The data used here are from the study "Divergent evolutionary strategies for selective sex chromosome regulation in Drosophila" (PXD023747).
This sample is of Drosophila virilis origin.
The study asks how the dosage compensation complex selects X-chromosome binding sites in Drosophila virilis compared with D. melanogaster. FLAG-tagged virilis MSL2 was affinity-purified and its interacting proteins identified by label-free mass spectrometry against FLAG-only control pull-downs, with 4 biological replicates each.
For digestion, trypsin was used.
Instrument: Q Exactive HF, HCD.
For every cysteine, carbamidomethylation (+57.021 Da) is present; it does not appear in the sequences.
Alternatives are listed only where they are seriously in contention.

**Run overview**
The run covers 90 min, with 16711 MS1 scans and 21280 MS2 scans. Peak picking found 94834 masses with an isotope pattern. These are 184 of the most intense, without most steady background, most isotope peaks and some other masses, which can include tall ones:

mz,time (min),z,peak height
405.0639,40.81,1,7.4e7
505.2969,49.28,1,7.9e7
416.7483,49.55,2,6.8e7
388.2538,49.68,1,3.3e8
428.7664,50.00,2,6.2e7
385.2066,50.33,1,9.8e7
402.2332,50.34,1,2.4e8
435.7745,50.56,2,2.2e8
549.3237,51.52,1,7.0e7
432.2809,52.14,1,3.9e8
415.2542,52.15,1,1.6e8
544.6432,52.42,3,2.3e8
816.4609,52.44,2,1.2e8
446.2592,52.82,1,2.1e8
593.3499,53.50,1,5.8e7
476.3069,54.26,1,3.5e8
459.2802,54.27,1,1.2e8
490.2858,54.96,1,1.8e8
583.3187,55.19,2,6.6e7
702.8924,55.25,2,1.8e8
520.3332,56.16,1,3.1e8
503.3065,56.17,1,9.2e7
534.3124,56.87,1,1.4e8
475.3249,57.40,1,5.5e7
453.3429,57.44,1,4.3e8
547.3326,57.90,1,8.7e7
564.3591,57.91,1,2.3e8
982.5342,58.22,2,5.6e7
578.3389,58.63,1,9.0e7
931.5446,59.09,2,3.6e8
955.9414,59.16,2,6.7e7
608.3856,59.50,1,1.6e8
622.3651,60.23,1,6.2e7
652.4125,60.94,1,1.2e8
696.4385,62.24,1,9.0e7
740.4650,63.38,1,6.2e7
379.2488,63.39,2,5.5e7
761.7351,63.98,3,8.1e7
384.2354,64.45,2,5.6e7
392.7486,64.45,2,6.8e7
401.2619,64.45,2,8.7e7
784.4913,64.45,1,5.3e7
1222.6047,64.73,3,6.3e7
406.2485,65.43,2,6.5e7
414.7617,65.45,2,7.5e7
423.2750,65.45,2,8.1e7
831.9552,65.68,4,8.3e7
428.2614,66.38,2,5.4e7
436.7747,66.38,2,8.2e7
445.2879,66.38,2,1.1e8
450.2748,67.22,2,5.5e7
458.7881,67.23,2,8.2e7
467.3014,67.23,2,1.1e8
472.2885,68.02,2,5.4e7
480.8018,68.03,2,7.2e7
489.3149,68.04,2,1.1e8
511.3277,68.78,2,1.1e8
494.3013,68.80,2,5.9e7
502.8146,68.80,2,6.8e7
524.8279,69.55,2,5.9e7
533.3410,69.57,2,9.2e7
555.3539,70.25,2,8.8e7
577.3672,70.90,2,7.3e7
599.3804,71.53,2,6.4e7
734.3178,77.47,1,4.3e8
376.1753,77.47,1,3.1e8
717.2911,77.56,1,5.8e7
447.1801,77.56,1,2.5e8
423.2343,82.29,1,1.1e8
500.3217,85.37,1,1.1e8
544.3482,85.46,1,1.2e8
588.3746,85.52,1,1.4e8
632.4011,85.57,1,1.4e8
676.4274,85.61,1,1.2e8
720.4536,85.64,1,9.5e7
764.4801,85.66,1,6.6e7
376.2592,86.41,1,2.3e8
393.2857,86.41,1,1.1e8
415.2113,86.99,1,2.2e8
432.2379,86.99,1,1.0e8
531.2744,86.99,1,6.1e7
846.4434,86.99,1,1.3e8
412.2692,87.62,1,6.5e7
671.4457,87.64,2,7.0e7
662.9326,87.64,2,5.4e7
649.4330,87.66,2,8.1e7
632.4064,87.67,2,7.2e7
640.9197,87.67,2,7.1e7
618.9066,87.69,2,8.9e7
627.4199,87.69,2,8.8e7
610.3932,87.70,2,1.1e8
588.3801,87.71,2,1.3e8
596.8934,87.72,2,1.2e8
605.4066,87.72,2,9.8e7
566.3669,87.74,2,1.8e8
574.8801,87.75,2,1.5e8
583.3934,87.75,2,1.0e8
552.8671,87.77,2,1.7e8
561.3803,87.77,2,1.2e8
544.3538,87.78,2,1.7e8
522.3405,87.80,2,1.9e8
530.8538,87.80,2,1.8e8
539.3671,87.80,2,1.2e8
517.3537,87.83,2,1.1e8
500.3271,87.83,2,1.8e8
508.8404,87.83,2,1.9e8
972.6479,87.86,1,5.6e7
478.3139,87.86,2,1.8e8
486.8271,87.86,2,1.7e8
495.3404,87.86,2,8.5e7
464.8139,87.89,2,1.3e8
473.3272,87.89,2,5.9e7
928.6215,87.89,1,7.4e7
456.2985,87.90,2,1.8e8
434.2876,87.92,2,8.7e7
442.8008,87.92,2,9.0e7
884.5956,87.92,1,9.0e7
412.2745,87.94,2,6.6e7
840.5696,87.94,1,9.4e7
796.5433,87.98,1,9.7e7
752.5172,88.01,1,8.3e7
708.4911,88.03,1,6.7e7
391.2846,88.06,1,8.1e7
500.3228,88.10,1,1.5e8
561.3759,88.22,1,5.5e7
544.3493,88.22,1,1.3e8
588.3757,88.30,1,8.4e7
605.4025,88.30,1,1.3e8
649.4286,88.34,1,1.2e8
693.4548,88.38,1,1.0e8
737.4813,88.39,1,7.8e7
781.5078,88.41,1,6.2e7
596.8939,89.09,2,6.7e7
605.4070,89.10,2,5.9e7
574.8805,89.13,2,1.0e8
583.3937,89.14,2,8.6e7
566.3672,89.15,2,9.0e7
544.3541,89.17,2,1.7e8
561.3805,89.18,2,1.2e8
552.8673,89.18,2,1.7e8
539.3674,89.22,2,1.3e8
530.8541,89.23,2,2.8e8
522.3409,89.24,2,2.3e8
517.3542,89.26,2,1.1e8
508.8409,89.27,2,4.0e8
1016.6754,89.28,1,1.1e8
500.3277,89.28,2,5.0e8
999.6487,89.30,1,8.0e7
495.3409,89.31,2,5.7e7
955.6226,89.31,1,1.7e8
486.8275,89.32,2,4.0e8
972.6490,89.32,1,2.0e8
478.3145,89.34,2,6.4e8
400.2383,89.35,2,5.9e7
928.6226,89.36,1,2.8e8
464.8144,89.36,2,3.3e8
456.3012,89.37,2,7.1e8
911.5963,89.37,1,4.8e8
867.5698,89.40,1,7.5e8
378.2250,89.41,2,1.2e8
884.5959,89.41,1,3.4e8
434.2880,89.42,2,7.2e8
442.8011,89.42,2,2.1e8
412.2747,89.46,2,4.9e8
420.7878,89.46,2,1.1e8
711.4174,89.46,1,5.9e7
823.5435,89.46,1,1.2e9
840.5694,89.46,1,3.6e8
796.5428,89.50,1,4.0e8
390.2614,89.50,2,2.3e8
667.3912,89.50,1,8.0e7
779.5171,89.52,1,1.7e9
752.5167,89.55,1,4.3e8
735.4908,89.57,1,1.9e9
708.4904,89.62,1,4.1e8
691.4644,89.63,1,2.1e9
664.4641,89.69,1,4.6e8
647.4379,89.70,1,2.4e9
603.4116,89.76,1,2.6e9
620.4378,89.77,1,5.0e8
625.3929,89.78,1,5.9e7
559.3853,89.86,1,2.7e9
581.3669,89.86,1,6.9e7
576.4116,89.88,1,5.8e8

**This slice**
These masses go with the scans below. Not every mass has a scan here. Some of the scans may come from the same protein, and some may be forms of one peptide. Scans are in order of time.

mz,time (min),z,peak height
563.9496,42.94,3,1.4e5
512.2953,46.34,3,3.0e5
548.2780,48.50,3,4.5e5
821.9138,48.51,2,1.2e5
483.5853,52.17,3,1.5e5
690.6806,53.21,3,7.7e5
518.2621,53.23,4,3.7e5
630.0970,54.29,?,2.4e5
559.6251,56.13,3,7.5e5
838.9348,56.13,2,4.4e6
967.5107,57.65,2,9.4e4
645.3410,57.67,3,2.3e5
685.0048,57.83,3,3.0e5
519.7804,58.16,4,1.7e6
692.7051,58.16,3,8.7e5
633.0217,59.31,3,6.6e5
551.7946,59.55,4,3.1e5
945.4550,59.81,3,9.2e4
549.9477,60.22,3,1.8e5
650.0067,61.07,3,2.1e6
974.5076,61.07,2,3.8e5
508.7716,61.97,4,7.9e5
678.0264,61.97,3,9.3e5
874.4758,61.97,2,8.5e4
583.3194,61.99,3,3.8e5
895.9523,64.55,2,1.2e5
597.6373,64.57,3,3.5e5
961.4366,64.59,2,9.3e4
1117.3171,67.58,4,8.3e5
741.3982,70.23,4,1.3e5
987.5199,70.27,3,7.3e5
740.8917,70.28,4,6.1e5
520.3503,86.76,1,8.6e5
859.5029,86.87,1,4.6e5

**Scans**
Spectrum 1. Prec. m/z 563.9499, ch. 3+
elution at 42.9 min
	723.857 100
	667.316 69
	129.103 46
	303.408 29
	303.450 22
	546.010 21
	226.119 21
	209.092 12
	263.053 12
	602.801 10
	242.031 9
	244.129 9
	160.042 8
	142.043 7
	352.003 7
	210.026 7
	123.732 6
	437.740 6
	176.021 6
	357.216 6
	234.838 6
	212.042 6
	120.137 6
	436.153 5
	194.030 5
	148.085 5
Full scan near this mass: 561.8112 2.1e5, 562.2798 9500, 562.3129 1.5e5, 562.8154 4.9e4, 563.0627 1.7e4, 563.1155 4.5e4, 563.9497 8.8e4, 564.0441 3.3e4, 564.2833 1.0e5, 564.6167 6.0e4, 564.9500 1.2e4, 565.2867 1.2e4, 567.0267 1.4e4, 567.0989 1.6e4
Interpreted peaks:
437.740  y7^2
602.801  y10^2 +TND
667.316  y11^2 +E
723.857  y12^2 +I
244.129  b2 +DK
357.216  b3 +I
226.119  b2-18
What it could be: {"DKIETNDRQLACAR": 0.90}

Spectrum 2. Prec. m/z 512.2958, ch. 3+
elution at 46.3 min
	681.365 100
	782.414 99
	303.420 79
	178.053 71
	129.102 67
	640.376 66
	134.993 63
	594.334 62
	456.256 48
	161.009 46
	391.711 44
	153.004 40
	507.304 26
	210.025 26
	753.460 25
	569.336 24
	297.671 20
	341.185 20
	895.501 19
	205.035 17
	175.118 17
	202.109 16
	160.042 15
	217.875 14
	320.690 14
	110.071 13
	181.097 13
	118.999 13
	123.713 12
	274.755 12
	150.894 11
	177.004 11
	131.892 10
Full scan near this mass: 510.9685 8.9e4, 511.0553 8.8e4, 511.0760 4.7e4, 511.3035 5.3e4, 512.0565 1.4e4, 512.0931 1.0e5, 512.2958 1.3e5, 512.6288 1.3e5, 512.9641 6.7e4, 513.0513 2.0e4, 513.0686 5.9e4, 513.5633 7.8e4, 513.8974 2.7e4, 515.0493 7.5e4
Interpreted peaks:
175.118  y1 +R
507.304  y4 +GKF
594.334  y5 +S
297.671  y5^2
681.365  y6 +S
341.185  y6^2
782.414  y7 +T
391.711  y7^2
895.501  y8 +I
456.256  b4
569.336  b5 +L
640.376  b6 +A
320.690  b6^2
753.460  b7 +I
What it could be: {"KAQQLAITSSGKFR": 0.99}

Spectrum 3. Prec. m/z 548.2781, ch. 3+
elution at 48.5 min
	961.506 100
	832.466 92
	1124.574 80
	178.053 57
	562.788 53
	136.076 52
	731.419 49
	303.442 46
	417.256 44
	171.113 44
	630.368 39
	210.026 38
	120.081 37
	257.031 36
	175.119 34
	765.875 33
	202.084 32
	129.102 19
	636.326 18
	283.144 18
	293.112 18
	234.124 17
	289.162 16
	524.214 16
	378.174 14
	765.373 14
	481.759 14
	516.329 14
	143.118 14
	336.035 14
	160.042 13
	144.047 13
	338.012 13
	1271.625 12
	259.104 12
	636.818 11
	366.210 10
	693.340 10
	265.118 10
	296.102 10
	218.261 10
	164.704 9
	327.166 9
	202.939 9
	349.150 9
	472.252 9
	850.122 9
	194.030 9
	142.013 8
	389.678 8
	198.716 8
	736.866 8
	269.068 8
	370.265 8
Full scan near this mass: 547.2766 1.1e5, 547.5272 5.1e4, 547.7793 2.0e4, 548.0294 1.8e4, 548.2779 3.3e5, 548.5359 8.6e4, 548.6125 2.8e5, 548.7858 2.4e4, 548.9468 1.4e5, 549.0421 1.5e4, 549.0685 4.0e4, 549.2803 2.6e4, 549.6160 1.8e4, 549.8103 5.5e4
Interpreted peaks:
175.119  y1 +R
289.162  y2 +N
417.256  y3 +K
516.329  y4 +V
630.368  y5 +N
731.419  y6 +T
366.210  y6^2
832.466  y7 +T
961.506  y8 +E
1124.574  y9 +Y
562.788  y9^2
1271.625  y10 +F
636.326  y10^2
693.340  y11^2 +N
736.866  y12^2 +S
765.373  y13^2 +G
171.113  b2 +IG
472.252  y8-18^2
143.118  a2
202.084  int. SN
259.104  int. GSN
265.118  int. YE-28
293.112  int. YE
349.150  int. SNF
120.081  Imm-F
136.076  Imm-Y
What it could be: {"IGSNFYETTNVKNR": 0.99}

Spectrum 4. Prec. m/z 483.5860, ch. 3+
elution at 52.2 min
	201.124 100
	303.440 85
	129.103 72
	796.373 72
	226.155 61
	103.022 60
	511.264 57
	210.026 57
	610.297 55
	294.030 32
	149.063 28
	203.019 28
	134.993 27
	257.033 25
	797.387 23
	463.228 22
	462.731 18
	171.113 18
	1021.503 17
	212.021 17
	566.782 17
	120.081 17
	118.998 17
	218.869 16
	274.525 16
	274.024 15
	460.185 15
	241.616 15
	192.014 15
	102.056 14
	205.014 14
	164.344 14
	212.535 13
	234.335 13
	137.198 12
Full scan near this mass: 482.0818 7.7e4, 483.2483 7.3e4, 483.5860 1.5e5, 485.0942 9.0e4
Interpreted peaks:
463.228  y4
610.297  y5 +F
796.373  y6 +W
462.731  y7^2 +K
1021.503  y8 +P
511.264  y8^2
201.124  a2
102.056  Imm-E
120.081  Imm-F
What it could be: {"VEPTPKWFSNSR picked at isotope +1": 0.90}

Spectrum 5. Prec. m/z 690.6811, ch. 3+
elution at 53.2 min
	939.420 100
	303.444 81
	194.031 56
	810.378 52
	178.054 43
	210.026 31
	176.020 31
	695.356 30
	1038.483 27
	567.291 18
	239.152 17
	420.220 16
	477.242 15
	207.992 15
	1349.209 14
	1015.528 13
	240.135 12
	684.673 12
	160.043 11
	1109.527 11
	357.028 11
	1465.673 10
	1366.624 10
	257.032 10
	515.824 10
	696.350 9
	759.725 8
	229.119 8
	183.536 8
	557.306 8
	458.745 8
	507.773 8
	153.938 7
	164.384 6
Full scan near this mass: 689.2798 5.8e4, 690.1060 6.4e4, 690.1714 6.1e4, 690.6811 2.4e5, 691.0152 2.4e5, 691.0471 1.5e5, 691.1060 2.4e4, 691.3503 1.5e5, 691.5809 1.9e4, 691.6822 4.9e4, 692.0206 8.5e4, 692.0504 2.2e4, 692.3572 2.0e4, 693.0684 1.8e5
Interpreted peaks:
567.291  y5
695.356  y6 +Q
810.378  y7 +D
939.420  y8 +E
1038.483  y9 +V
1109.527  y10 +A
1366.624  y12 +EQ
1465.673  y13 +V
420.220  b3 +QKY
477.242  b4 +G
239.152  b2-18
240.135  b2-17
1015.528  b9-17
507.773  b9-18^2
557.306  b10-18^2
684.673  prec-18^3
229.119  int. VE
What it could be: {"QKYGKVEQAVEDQFTSGR": 0.99}

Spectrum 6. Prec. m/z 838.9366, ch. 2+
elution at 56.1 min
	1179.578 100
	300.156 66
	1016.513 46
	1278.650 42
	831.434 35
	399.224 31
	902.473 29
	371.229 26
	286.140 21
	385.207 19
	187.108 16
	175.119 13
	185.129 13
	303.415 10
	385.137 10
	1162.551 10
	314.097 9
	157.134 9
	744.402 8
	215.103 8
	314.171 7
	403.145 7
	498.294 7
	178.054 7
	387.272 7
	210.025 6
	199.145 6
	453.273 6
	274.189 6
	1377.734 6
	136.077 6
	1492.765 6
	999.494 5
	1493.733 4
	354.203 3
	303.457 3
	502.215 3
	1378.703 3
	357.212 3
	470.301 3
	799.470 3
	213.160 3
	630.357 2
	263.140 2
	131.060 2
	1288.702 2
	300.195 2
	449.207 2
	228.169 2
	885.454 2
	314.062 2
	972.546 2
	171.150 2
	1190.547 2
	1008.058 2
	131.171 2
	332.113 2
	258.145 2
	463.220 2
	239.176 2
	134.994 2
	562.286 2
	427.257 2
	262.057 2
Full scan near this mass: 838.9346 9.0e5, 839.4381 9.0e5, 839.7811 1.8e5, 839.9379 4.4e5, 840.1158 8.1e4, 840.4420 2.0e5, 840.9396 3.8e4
Interpreted peaks:
175.119  y1 +R
274.189  y2 +V
387.272  y3 +L
630.357  y5 +NE
744.402  y6 +N
831.434  y7 +S
902.473  y8 +A
1016.513  y9 +N
1179.578  y10 +Y
1278.650  y11 +V
185.129  b2 +IA
300.156  b3 +D
399.224  b4 +V
498.294  b5 +V
885.454  y8-17
999.494  y9-17
1162.551  y10-17
157.134  a2
371.229  a4
470.301  a5
171.150  int. VV-28
187.108  int. DV-28
199.145  int. VV
213.160  int. LV
215.103  int. DV
263.140  int. VY
286.140  int. ADV
314.171  int. DVV
385.207  int. ADVV
136.077  Imm-Y
What it could be: {"IADVVYNASNNELVR": 0.99}

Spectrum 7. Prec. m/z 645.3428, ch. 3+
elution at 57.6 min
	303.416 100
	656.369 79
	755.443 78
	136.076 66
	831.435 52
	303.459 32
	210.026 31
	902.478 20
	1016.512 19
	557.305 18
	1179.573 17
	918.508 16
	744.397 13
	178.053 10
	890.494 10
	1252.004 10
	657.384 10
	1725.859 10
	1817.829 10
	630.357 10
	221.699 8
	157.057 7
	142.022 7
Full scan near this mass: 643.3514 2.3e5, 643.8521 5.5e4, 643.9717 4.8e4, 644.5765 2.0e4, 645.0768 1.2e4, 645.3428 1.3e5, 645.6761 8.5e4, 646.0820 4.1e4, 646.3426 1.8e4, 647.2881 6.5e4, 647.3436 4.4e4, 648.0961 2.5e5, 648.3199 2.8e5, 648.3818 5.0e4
Relative to scan 6, the neutral mass is about 257.15 Da heavier. Shared peaks include that scan's y5, y6, y7, y8, y9 and y10. Moved by the same mass: that scan's b3 to 557.305 (b5 here), b4 to 656.369 (b6 here), b5 to 755.443 (b7 here).
Interpreted peaks:
630.357  y5
744.397  y6 +N
831.435  y7 +S
902.478  y8 +A
1016.512  y9 +N
1179.573  y10 +Y
557.305  b5
656.369  b6 +V
755.443  b7 +V
918.508  b8 +Y
136.076  Imm-Y
What it could be: {"TRIADVVYNASNNELVR": 0.99}

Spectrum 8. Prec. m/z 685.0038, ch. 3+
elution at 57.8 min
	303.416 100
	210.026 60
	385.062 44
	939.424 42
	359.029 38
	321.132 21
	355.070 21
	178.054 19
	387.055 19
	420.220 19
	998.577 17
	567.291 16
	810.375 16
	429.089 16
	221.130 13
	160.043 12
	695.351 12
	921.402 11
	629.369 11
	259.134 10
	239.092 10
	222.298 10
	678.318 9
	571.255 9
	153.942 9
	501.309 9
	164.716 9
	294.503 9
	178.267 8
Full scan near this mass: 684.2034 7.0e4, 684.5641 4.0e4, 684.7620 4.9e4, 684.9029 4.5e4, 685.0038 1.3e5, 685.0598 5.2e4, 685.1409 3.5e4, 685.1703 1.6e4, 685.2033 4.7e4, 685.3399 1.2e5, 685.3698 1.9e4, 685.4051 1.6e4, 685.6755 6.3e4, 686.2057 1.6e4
Compared with scan 5, the neutral mass is about 17.03 Da lighter. Shared peaks include scan 5's y5, y6, y7 and y8.
Interpreted peaks:
420.220  y4
567.291  y5 +F
695.351  y6 +Q
810.375  y7 +D
939.424  y8 +E
678.318  y6-17
921.402  y8-18
What it could be: {"[-17.0265]-QKYGKVEQAVEDQFTSGR": 0.90}

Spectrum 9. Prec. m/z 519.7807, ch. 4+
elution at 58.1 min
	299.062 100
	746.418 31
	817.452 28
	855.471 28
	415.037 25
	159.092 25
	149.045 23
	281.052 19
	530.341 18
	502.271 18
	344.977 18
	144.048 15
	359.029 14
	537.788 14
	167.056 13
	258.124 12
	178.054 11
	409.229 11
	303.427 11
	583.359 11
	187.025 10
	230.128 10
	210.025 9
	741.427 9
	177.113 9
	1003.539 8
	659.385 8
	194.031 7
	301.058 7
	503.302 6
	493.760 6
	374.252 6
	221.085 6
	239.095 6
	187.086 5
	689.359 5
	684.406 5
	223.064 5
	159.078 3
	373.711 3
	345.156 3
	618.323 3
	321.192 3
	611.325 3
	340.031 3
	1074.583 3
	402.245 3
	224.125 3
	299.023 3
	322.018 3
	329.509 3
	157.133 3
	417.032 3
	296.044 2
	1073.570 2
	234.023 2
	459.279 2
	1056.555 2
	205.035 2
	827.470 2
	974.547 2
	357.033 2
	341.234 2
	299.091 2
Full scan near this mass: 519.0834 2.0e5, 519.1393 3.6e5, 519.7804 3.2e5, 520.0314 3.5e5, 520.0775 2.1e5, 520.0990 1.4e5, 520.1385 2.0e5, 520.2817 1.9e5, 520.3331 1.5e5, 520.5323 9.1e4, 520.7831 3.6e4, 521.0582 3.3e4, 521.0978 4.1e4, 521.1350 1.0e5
Interpreted peaks:
374.252  y3 +ARK
530.341  y5 +GV
659.385  y6 +E
746.418  y7 +S
373.711  y7^2
817.452  y8 +A
409.229  y8^2
1003.539  y9 +W
502.271  y9^2
1074.583  y10 +A
537.788  y10^2
611.325  y11^2 +F
341.234  b3 +ALR
583.359  b5 +LE
684.406  b6 +T
741.427  b7 +G
855.471  b8 +N
1073.570  b10 +FA
321.192  y6-18^2
493.760  y9-17^2
1056.555  b10-17
157.133  a2
827.470  a8
345.156  int. WAS
159.092  Imm-W
What it could be: {"ALRLETGNFAWASEGVARK": 0.99}

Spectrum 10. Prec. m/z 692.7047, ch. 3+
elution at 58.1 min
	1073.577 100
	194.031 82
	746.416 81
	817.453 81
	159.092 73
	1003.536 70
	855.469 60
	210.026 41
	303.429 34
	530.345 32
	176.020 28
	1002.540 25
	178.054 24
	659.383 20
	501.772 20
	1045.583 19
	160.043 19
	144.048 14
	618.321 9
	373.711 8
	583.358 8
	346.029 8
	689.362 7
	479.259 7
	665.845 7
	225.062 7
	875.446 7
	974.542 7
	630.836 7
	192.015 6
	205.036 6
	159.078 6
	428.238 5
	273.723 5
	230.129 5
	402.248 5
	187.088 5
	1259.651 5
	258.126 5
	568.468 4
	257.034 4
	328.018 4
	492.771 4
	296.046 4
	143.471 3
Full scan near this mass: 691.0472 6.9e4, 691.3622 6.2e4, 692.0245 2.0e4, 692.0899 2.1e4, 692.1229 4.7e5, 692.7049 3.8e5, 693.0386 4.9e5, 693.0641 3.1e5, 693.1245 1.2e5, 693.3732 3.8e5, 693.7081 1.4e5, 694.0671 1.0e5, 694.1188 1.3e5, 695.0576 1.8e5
The same neutral mass as scan 9, in a different charge state and at about the same time. The peaks in common include scan 9's b8, b10, y5, y6, y7, y7^2, y8 and y9.
Interpreted peaks:
530.345  y5
659.383  y6 +E
746.416  y7 +S
373.711  y7^2
817.453  y8 +A
1003.536  y9 +W
583.358  b5
855.469  b8 +TGN
428.238  b8^2
1002.540  b9 +F
501.772  b9^2
1073.577  b10 +A
1259.651  b11 +W
665.845  b12^2 +A
492.771  b9-18^2
974.542  a9
1045.583  a10
159.078  int. TG
230.129  int. AW-28
258.126  int. AW
159.092  Imm-W
What it could be: {"ALRLETGNFAWASEGVARK": 0.90}

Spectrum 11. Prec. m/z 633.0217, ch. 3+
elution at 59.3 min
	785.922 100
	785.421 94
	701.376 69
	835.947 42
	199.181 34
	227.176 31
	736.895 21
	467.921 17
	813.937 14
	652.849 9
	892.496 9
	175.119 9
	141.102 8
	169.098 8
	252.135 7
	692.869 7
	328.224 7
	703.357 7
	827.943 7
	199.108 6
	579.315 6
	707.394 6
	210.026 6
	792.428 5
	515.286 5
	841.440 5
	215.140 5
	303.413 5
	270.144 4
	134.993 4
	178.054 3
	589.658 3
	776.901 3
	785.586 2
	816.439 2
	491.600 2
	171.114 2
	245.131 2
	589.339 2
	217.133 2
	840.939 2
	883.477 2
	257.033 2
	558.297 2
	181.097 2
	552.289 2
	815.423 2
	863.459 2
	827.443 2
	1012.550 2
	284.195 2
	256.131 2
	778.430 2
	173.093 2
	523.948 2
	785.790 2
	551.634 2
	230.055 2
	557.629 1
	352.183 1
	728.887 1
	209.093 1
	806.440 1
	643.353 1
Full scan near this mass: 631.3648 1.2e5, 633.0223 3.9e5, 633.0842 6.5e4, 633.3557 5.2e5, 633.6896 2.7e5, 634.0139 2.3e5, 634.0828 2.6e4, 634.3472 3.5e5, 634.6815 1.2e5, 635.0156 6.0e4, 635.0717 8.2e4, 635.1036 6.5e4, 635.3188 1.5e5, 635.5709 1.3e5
Interpreted peaks:
175.119  y1 +R
703.357  y7
352.183  y7^2
816.439  y8 +L
515.286  y10^2 +GR
579.315  y11^2 +Q
652.849  y12^2 +F
701.376  y13^2 +P
736.895  y14^2 +A
785.421  y15^2 +P
523.948  y15^3
835.947  y16^2 +T
557.629  y16^3
892.496  y17^2 +L
227.176  b2 +IL
328.224  b3 +T
692.869  y13-17^2
776.901  y15-17^2
883.477  y17-18^2
589.339  b11-17^2
199.181  a2
141.102  int. PA-28
169.098  int. PA
171.114  int. TP-28
181.097  int. TP-18
199.108  int. TP
215.140  int. LT
217.133  int. PF-28
245.131  int. PF
252.135  int. TPA-18
270.144  int. TPA
785.922  y15^2+i
What it could be: {"ILTPAPFQGRLPAGTMAR": 0.99}

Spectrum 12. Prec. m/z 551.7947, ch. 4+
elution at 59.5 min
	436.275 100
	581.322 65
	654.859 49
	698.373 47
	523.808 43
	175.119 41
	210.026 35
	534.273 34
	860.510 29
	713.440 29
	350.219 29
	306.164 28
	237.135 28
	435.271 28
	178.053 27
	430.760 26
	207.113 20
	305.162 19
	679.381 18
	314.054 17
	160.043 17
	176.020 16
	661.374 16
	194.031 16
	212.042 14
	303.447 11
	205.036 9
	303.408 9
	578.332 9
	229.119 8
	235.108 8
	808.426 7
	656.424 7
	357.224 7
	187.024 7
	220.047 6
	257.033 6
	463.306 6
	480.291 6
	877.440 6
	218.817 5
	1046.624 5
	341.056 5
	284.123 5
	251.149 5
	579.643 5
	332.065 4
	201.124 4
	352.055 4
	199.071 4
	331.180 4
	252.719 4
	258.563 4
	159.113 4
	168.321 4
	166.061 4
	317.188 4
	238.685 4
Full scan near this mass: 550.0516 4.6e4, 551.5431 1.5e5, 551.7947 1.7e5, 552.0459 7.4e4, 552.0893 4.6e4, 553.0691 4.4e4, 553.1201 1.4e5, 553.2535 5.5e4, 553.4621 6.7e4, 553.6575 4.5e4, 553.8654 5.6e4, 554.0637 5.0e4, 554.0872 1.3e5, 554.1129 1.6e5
Interpreted peaks:
175.119  y1 +R
656.424  y5
713.440  y6 +G
357.224  y6^2
860.510  y7 +F
430.760  y7^2
480.291  y8^2 +V
1046.624  y9 +S
523.808  y9^2
581.322  y10^2 +D
654.859  y11^2 +F
698.373  y12^2 +S
237.135  b2 +VH
350.219  b3 +L
463.306  b4 +L
578.332  b5 +D
679.381  b6 +T
808.426  b7 +E
661.374  b6-18
877.440  b8-18
201.124  int. LD-28
207.113  int. SF-28
229.119  int. LD
235.108  int. SF
251.149  int. HL
What it could be: {"VHLLDTESFDSVFGPKKQR picked at isotope +1": 0.99}

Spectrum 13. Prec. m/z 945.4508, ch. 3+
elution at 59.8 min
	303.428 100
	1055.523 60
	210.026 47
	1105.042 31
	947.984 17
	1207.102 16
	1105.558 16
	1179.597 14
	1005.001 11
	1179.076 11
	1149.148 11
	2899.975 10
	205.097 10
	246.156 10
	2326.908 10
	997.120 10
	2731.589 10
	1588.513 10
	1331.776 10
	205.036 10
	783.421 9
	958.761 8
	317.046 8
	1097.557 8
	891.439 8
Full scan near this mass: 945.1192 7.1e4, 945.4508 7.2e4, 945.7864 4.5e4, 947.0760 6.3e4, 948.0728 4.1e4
Interpreted peaks:
246.156  y2 +AR
1005.001  y18^2
1055.523  y19^2 +T
1105.042  y20^2 +V
1207.102  y22^2 +GF
205.097  b2 +FG
What it could be: {"FGTN[+0.9840]GFVTDLNYQQRPASSLSSSEAR picked at isotope +1": 0.60}

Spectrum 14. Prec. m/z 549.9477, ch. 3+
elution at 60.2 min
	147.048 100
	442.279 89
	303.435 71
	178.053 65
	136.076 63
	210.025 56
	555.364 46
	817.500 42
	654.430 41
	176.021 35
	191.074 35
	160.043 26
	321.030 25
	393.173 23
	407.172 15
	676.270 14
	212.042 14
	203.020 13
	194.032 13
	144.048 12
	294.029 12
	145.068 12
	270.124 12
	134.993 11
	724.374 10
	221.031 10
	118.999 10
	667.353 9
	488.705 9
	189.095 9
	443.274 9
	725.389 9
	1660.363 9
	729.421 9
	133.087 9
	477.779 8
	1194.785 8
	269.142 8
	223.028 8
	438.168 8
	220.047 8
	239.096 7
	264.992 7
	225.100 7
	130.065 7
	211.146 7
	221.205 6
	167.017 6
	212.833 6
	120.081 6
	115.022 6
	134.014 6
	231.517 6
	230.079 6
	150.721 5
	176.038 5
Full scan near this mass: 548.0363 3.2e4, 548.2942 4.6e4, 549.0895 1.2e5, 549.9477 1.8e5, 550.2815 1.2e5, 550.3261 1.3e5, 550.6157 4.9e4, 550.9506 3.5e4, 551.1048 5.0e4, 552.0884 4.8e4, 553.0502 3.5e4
Interpreted peaks:
442.279  y4
555.364  y5 +L
654.430  y6 +V
817.500  y7 +Y
477.779  y8^2 +H
667.353  y11^2 +YES
676.270  b5-18
407.172  b6-18^2
488.705  b7-18^2
136.076  Imm-Y
What it could be: {"QWYESHYVLPLGR": 0.99}

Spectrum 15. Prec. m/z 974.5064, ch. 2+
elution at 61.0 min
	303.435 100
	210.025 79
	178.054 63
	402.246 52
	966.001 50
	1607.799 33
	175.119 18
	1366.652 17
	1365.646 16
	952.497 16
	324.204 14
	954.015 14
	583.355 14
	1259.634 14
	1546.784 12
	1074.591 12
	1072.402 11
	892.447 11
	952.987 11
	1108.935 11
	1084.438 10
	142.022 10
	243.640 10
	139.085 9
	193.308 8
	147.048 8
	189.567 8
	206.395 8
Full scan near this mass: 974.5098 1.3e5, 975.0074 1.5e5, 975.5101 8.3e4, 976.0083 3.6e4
Against scan 10, the neutral mass is about 128.09 Da lighter. Recurring here: that scan's b5 and b11. Moved by the same mass: scan 10's y5 to 402.246 (y4 here).
Interpreted peaks:
175.119  y1 +R
402.246  y4 +GVA
1365.646  y13
1607.799  y15 +LE
583.355  b5
1259.634  b11
1546.784  b14 +ASE
324.204  b3-17
966.001  prec-17^2
1366.652  y13+i
What it could be: {"ALRLETGNFAWASEGVAR": 0.90}

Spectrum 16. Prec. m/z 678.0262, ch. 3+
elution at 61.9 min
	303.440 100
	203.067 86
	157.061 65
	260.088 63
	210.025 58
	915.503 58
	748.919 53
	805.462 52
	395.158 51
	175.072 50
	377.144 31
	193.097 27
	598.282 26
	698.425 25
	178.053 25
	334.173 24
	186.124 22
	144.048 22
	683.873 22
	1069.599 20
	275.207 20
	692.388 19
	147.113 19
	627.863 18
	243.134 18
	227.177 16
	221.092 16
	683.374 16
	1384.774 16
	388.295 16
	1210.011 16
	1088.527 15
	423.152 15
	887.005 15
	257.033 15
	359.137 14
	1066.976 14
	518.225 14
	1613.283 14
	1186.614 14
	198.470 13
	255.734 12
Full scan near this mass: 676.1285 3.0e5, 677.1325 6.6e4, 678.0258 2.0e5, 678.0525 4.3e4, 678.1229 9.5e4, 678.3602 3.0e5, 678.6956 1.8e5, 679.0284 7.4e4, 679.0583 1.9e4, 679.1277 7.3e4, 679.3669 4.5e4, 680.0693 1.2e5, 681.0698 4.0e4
Interpreted peaks:
147.113  y1 +K
275.207  y2 +K
388.295  y3 +L
698.425  y5 +FY
1069.599  y8 +ELE
627.863  y10^2 +GK
692.388  y11^2 +E
748.919  y12^2 +L
805.462  y13^2 +I
887.005  y14^2 +Y
915.503  y15^2 +G
203.067  b2 +SD
260.088  b3 +G
423.152  b4 +Y
683.374  y11-18^2
683.873  y11-17^2
518.225  b5-18
175.072  a2
395.158  a4
186.124  int. GK
193.097  int. GY-28
221.092  int. GY
227.177  int. IL
243.134  int. LE
What it could be: {"SDGYILEGKELEFYLKK": 0.99}

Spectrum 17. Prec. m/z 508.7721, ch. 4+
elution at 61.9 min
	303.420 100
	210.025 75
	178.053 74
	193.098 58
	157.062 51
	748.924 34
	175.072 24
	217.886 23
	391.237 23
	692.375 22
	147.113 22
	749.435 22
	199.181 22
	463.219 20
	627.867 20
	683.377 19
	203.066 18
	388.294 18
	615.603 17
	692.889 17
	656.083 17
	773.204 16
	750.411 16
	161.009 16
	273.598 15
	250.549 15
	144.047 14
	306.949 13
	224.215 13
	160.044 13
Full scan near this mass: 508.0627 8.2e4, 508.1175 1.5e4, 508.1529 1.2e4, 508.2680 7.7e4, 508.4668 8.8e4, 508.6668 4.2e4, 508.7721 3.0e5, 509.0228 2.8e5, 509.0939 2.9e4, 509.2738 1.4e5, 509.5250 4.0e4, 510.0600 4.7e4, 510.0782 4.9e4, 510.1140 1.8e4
The same neutral mass as scan 16, at another charge and at about the same time. Shared peaks include scan 16's b2, y1, y3, y10^2, y11^2 and y12^2.
Interpreted peaks:
147.113  y1 +K
388.294  y3 +LK
627.867  y10^2
692.375  y11^2 +E
748.924  y12^2 +L
203.066  b2 +SD
683.377  y11-18^2
175.072  a2
What it could be: {"SDGYILEGKELEFYLKK": 0.90}

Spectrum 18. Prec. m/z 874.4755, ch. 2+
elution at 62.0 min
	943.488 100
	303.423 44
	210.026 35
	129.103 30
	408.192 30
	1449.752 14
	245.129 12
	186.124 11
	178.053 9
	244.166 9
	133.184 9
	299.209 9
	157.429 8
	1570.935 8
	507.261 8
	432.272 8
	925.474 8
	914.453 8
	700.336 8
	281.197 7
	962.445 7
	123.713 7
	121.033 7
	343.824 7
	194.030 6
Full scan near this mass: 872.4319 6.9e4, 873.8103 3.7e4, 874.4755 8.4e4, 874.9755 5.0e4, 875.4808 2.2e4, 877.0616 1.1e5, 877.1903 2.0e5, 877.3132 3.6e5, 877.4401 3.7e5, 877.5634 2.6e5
Interpreted peaks:
244.166  y2 +PK
943.488  y9
1449.752  y13
186.124  b2 +GK
299.209  b3 +L
129.103  y1-18
925.474  y9-18
281.197  b3-18
408.192  int. PFY
507.261  int. PFYV
What it could be: {"GKLPFYVPPEGFATPK": 0.90}

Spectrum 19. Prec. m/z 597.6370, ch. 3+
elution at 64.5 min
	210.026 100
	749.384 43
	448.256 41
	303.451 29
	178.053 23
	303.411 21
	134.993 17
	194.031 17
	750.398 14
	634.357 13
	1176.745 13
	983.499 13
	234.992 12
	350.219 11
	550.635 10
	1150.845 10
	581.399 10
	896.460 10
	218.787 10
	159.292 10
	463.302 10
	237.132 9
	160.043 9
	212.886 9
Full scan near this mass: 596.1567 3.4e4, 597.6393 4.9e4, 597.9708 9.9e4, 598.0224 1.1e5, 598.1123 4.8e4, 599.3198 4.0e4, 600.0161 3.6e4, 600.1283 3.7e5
Interpreted peaks:
448.256  y4
634.357  y6 +SV
749.384  y7 +D
896.460  y8 +F
237.132  b2 +VH
350.219  b3 +L
463.302  b4 +L
What it could be: {"VHLLDTESFDSVFGPK": 0.99}

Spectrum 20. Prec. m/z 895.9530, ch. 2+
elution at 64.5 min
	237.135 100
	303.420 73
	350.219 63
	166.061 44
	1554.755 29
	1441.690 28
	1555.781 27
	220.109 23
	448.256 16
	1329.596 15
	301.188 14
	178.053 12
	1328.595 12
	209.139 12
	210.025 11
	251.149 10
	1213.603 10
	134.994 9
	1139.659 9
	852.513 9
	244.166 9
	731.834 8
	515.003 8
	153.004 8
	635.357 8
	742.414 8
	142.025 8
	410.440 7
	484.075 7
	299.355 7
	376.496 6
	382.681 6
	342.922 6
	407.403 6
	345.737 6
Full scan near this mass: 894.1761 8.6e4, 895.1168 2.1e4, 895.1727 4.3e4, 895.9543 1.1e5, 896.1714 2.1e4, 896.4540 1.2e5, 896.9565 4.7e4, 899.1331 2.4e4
Same neutral mass as scan 19, in a different charge state and at about the same time. Shared peaks include scan 19's b2, b3 and y4.
Interpreted peaks:
244.166  y2 +PK
301.188  y3 +G
448.256  y4 +F
1328.595  y12
1441.690  y13 +L
1554.755  y14 +L
237.135  b2 +VH
350.219  b3 +L
209.139  a2
251.149  int. HL
1329.596  y12+i
What it could be: {"VHLLDTESFDSVFGPK": 0.90}

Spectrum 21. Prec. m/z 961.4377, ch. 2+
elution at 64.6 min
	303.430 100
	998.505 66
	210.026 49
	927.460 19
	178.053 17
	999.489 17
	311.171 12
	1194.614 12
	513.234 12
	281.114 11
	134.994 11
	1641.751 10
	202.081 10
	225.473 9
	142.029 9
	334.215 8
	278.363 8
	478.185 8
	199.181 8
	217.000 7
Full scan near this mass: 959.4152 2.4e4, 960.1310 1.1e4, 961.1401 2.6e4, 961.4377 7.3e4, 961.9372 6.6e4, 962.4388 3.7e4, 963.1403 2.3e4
Interpreted peaks:
281.114  y2 +FD
927.460  b8
998.505  b9 +A
1194.614  b11 +PV
1641.751  b15
199.181  a2
311.171  int. PVN
513.234  int. PVNSD
What it could be: {"LIGYHDLDAPVNSDMFD": 0.90}

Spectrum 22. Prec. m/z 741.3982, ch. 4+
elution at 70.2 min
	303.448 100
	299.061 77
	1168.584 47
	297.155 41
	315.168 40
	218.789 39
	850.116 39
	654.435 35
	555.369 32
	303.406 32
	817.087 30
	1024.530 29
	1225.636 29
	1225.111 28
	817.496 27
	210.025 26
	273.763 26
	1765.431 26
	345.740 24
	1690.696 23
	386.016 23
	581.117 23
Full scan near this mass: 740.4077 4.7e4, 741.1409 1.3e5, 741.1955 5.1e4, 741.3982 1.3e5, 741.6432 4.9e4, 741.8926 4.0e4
Interpreted peaks:
555.369  y5
654.435  y6 +V
817.496  y7 +Y
1024.530  y16^2
315.168  b3 +NSI
297.155  b3-18
What it could be: {"NSIVVIDATPFRQWYESHYVLPLGR picked at isotope +2": 0.55}

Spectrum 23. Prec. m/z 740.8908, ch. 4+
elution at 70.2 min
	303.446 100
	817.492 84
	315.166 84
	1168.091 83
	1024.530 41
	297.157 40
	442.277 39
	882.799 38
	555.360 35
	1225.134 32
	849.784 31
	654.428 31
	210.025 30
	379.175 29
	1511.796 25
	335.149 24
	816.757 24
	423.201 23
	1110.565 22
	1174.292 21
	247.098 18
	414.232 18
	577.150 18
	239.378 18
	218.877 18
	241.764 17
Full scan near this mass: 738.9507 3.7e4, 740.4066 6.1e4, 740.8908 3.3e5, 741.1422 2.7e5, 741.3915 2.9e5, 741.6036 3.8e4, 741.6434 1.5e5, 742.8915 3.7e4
Compared with scan 14, the neutral mass is about 1312.71 Da heavier. Shared peaks include that scan's y4, y5, y6 and y7.
Interpreted peaks:
442.277  y4
555.360  y5 +L
654.428  y6 +V
817.492  y7 +Y
1024.530  y16^2
1110.565  y18^2 +AT
1168.091  y19^2 +D
816.757  y20^3 +I
849.784  y21^3 +V
882.799  y22^3 +V
315.166  b3 +NSI
414.232  b4 +V
297.157  b3-18
What it could be: {"NSIVVIDATPFRQWYESHYVLPLGR": 0.90}

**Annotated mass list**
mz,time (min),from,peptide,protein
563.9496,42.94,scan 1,DKIETNDRQLACAR,RNA-splicing ligase RtcB homolog (B4M963)
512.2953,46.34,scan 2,KAQQLAITSSGKFR,Nucleolar GTP-binding protein 2 (B4LQ36)
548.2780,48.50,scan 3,IGSNFYETTNVKNR,Nucleolar GTP-binding protein 2 (B4LQ36)
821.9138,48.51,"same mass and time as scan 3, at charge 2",IGSNFYETTNVKNR,Nucleolar GTP-binding protein 2 (B4LQ36)
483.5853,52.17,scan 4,VEPTPKWFSNSR picked at isotope +1,Nucleolar GTP-binding protein 2 (B4LQ36)
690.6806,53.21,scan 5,QKYGKVEQAVEDQFTSGR,40S ribosomal protein S8 (B4M5R4)
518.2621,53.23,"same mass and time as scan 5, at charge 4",QKYGKVEQAVEDQFTSGR,40S ribosomal protein S8 (B4M5R4)
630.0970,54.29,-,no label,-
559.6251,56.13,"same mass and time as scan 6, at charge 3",IADVVYNASNNELVR,40S ribosomal protein S8 (B4M5R4)
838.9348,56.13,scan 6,IADVVYNASNNELVR,40S ribosomal protein S8 (B4M5R4)
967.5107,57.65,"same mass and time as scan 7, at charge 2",TRIADVVYNASNNELVR,40S ribosomal protein S8 (B4M5R4)
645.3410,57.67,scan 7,TRIADVVYNASNNELVR,40S ribosomal protein S8 (B4M5R4)
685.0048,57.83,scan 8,[-17.0265]-QKYGKVEQAVEDQFTSGR,40S ribosomal protein S8 (B4M5R4)
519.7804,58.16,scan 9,ALRLETGNFAWASEGVARK,40S ribosomal protein S8 (B4M5R4)
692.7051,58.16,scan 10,ALRLETGNFAWASEGVARK,40S ribosomal protein S8 (B4M5R4)
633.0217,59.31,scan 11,ILTPAPFQGRLPAGTMAR,Nucleolar GTP-binding protein 2 (B4LQ36)
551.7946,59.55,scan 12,VHLLDTESFDSVFGPKKQR picked at isotope +1,Nucleolar GTP-binding protein 2 (B4LQ36)
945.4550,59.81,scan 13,FGTN[+0.9840]GFVTDLNYQQRPASSLSSSEAR picked at isotope +1 (uncertain),"Ubiquitin-like protease family profile domain-containing protein (B4M293), if the peptide is right"
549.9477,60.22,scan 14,QWYESHYVLPLGR,40S ribosomal protein S8 (B4M5R4)
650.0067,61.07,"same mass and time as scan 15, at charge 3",ALRLETGNFAWASEGVAR,40S ribosomal protein S8 (B4M5R4)
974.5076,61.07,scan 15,ALRLETGNFAWASEGVAR,40S ribosomal protein S8 (B4M5R4)
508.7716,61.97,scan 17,SDGYILEGKELEFYLKK,40S ribosomal protein S8 (B4M5R4)
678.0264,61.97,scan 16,SDGYILEGKELEFYLKK,40S ribosomal protein S8 (B4M5R4)
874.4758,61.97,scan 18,GKLPFYVPPEGFATPK,Nucleolar GTP-binding protein 2 (B4LQ36)
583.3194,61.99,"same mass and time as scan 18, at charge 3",GKLPFYVPPEGFATPK,Nucleolar GTP-binding protein 2 (B4LQ36)
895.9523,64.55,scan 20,VHLLDTESFDSVFGPK,Nucleolar GTP-binding protein 2 (B4LQ36)
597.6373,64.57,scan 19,VHLLDTESFDSVFGPK,Nucleolar GTP-binding protein 2 (B4LQ36)
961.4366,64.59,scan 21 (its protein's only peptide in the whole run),LIGYHDLDAPVNSDMFD,Ars2 (rests on one peptide)
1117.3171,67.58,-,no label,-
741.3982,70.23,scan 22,NSIVVIDATPFRQWYESHYVLPLGR picked at isotope +2 (uncertain),"40S ribosomal protein S8 (B4M5R4), if the peptide is right"
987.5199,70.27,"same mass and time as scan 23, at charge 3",NSIVVIDATPFRQWYESHYVLPLGR,40S ribosomal protein S8 (B4M5R4)
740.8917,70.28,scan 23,NSIVVIDATPFRQWYESHYVLPLGR,40S ribosomal protein S8 (B4M5R4)
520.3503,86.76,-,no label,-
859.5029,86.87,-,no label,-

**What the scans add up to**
- Scans 2, 3, 4, 11, 12, 18, 19 and 20: 7 peptides of Nucleolar GTP-binding protein 2 (Dvir\GJ20899, B4LQ36). These scans cover residues 63-92, 137-155, 459-474, 601-614 and 661-674 of its 682 residues.
- Scans 5, 6, 7, 8, 9, 10, 14, 15, 16, 17 and 23: 8 peptides of 40S ribosomal protein S8 (Dvir\GJ10625, B4M5R4). These scans cover residues 57-92, 99-123, 155-172 and 187-203 of its 208 residues. Scan 22 may belong here too.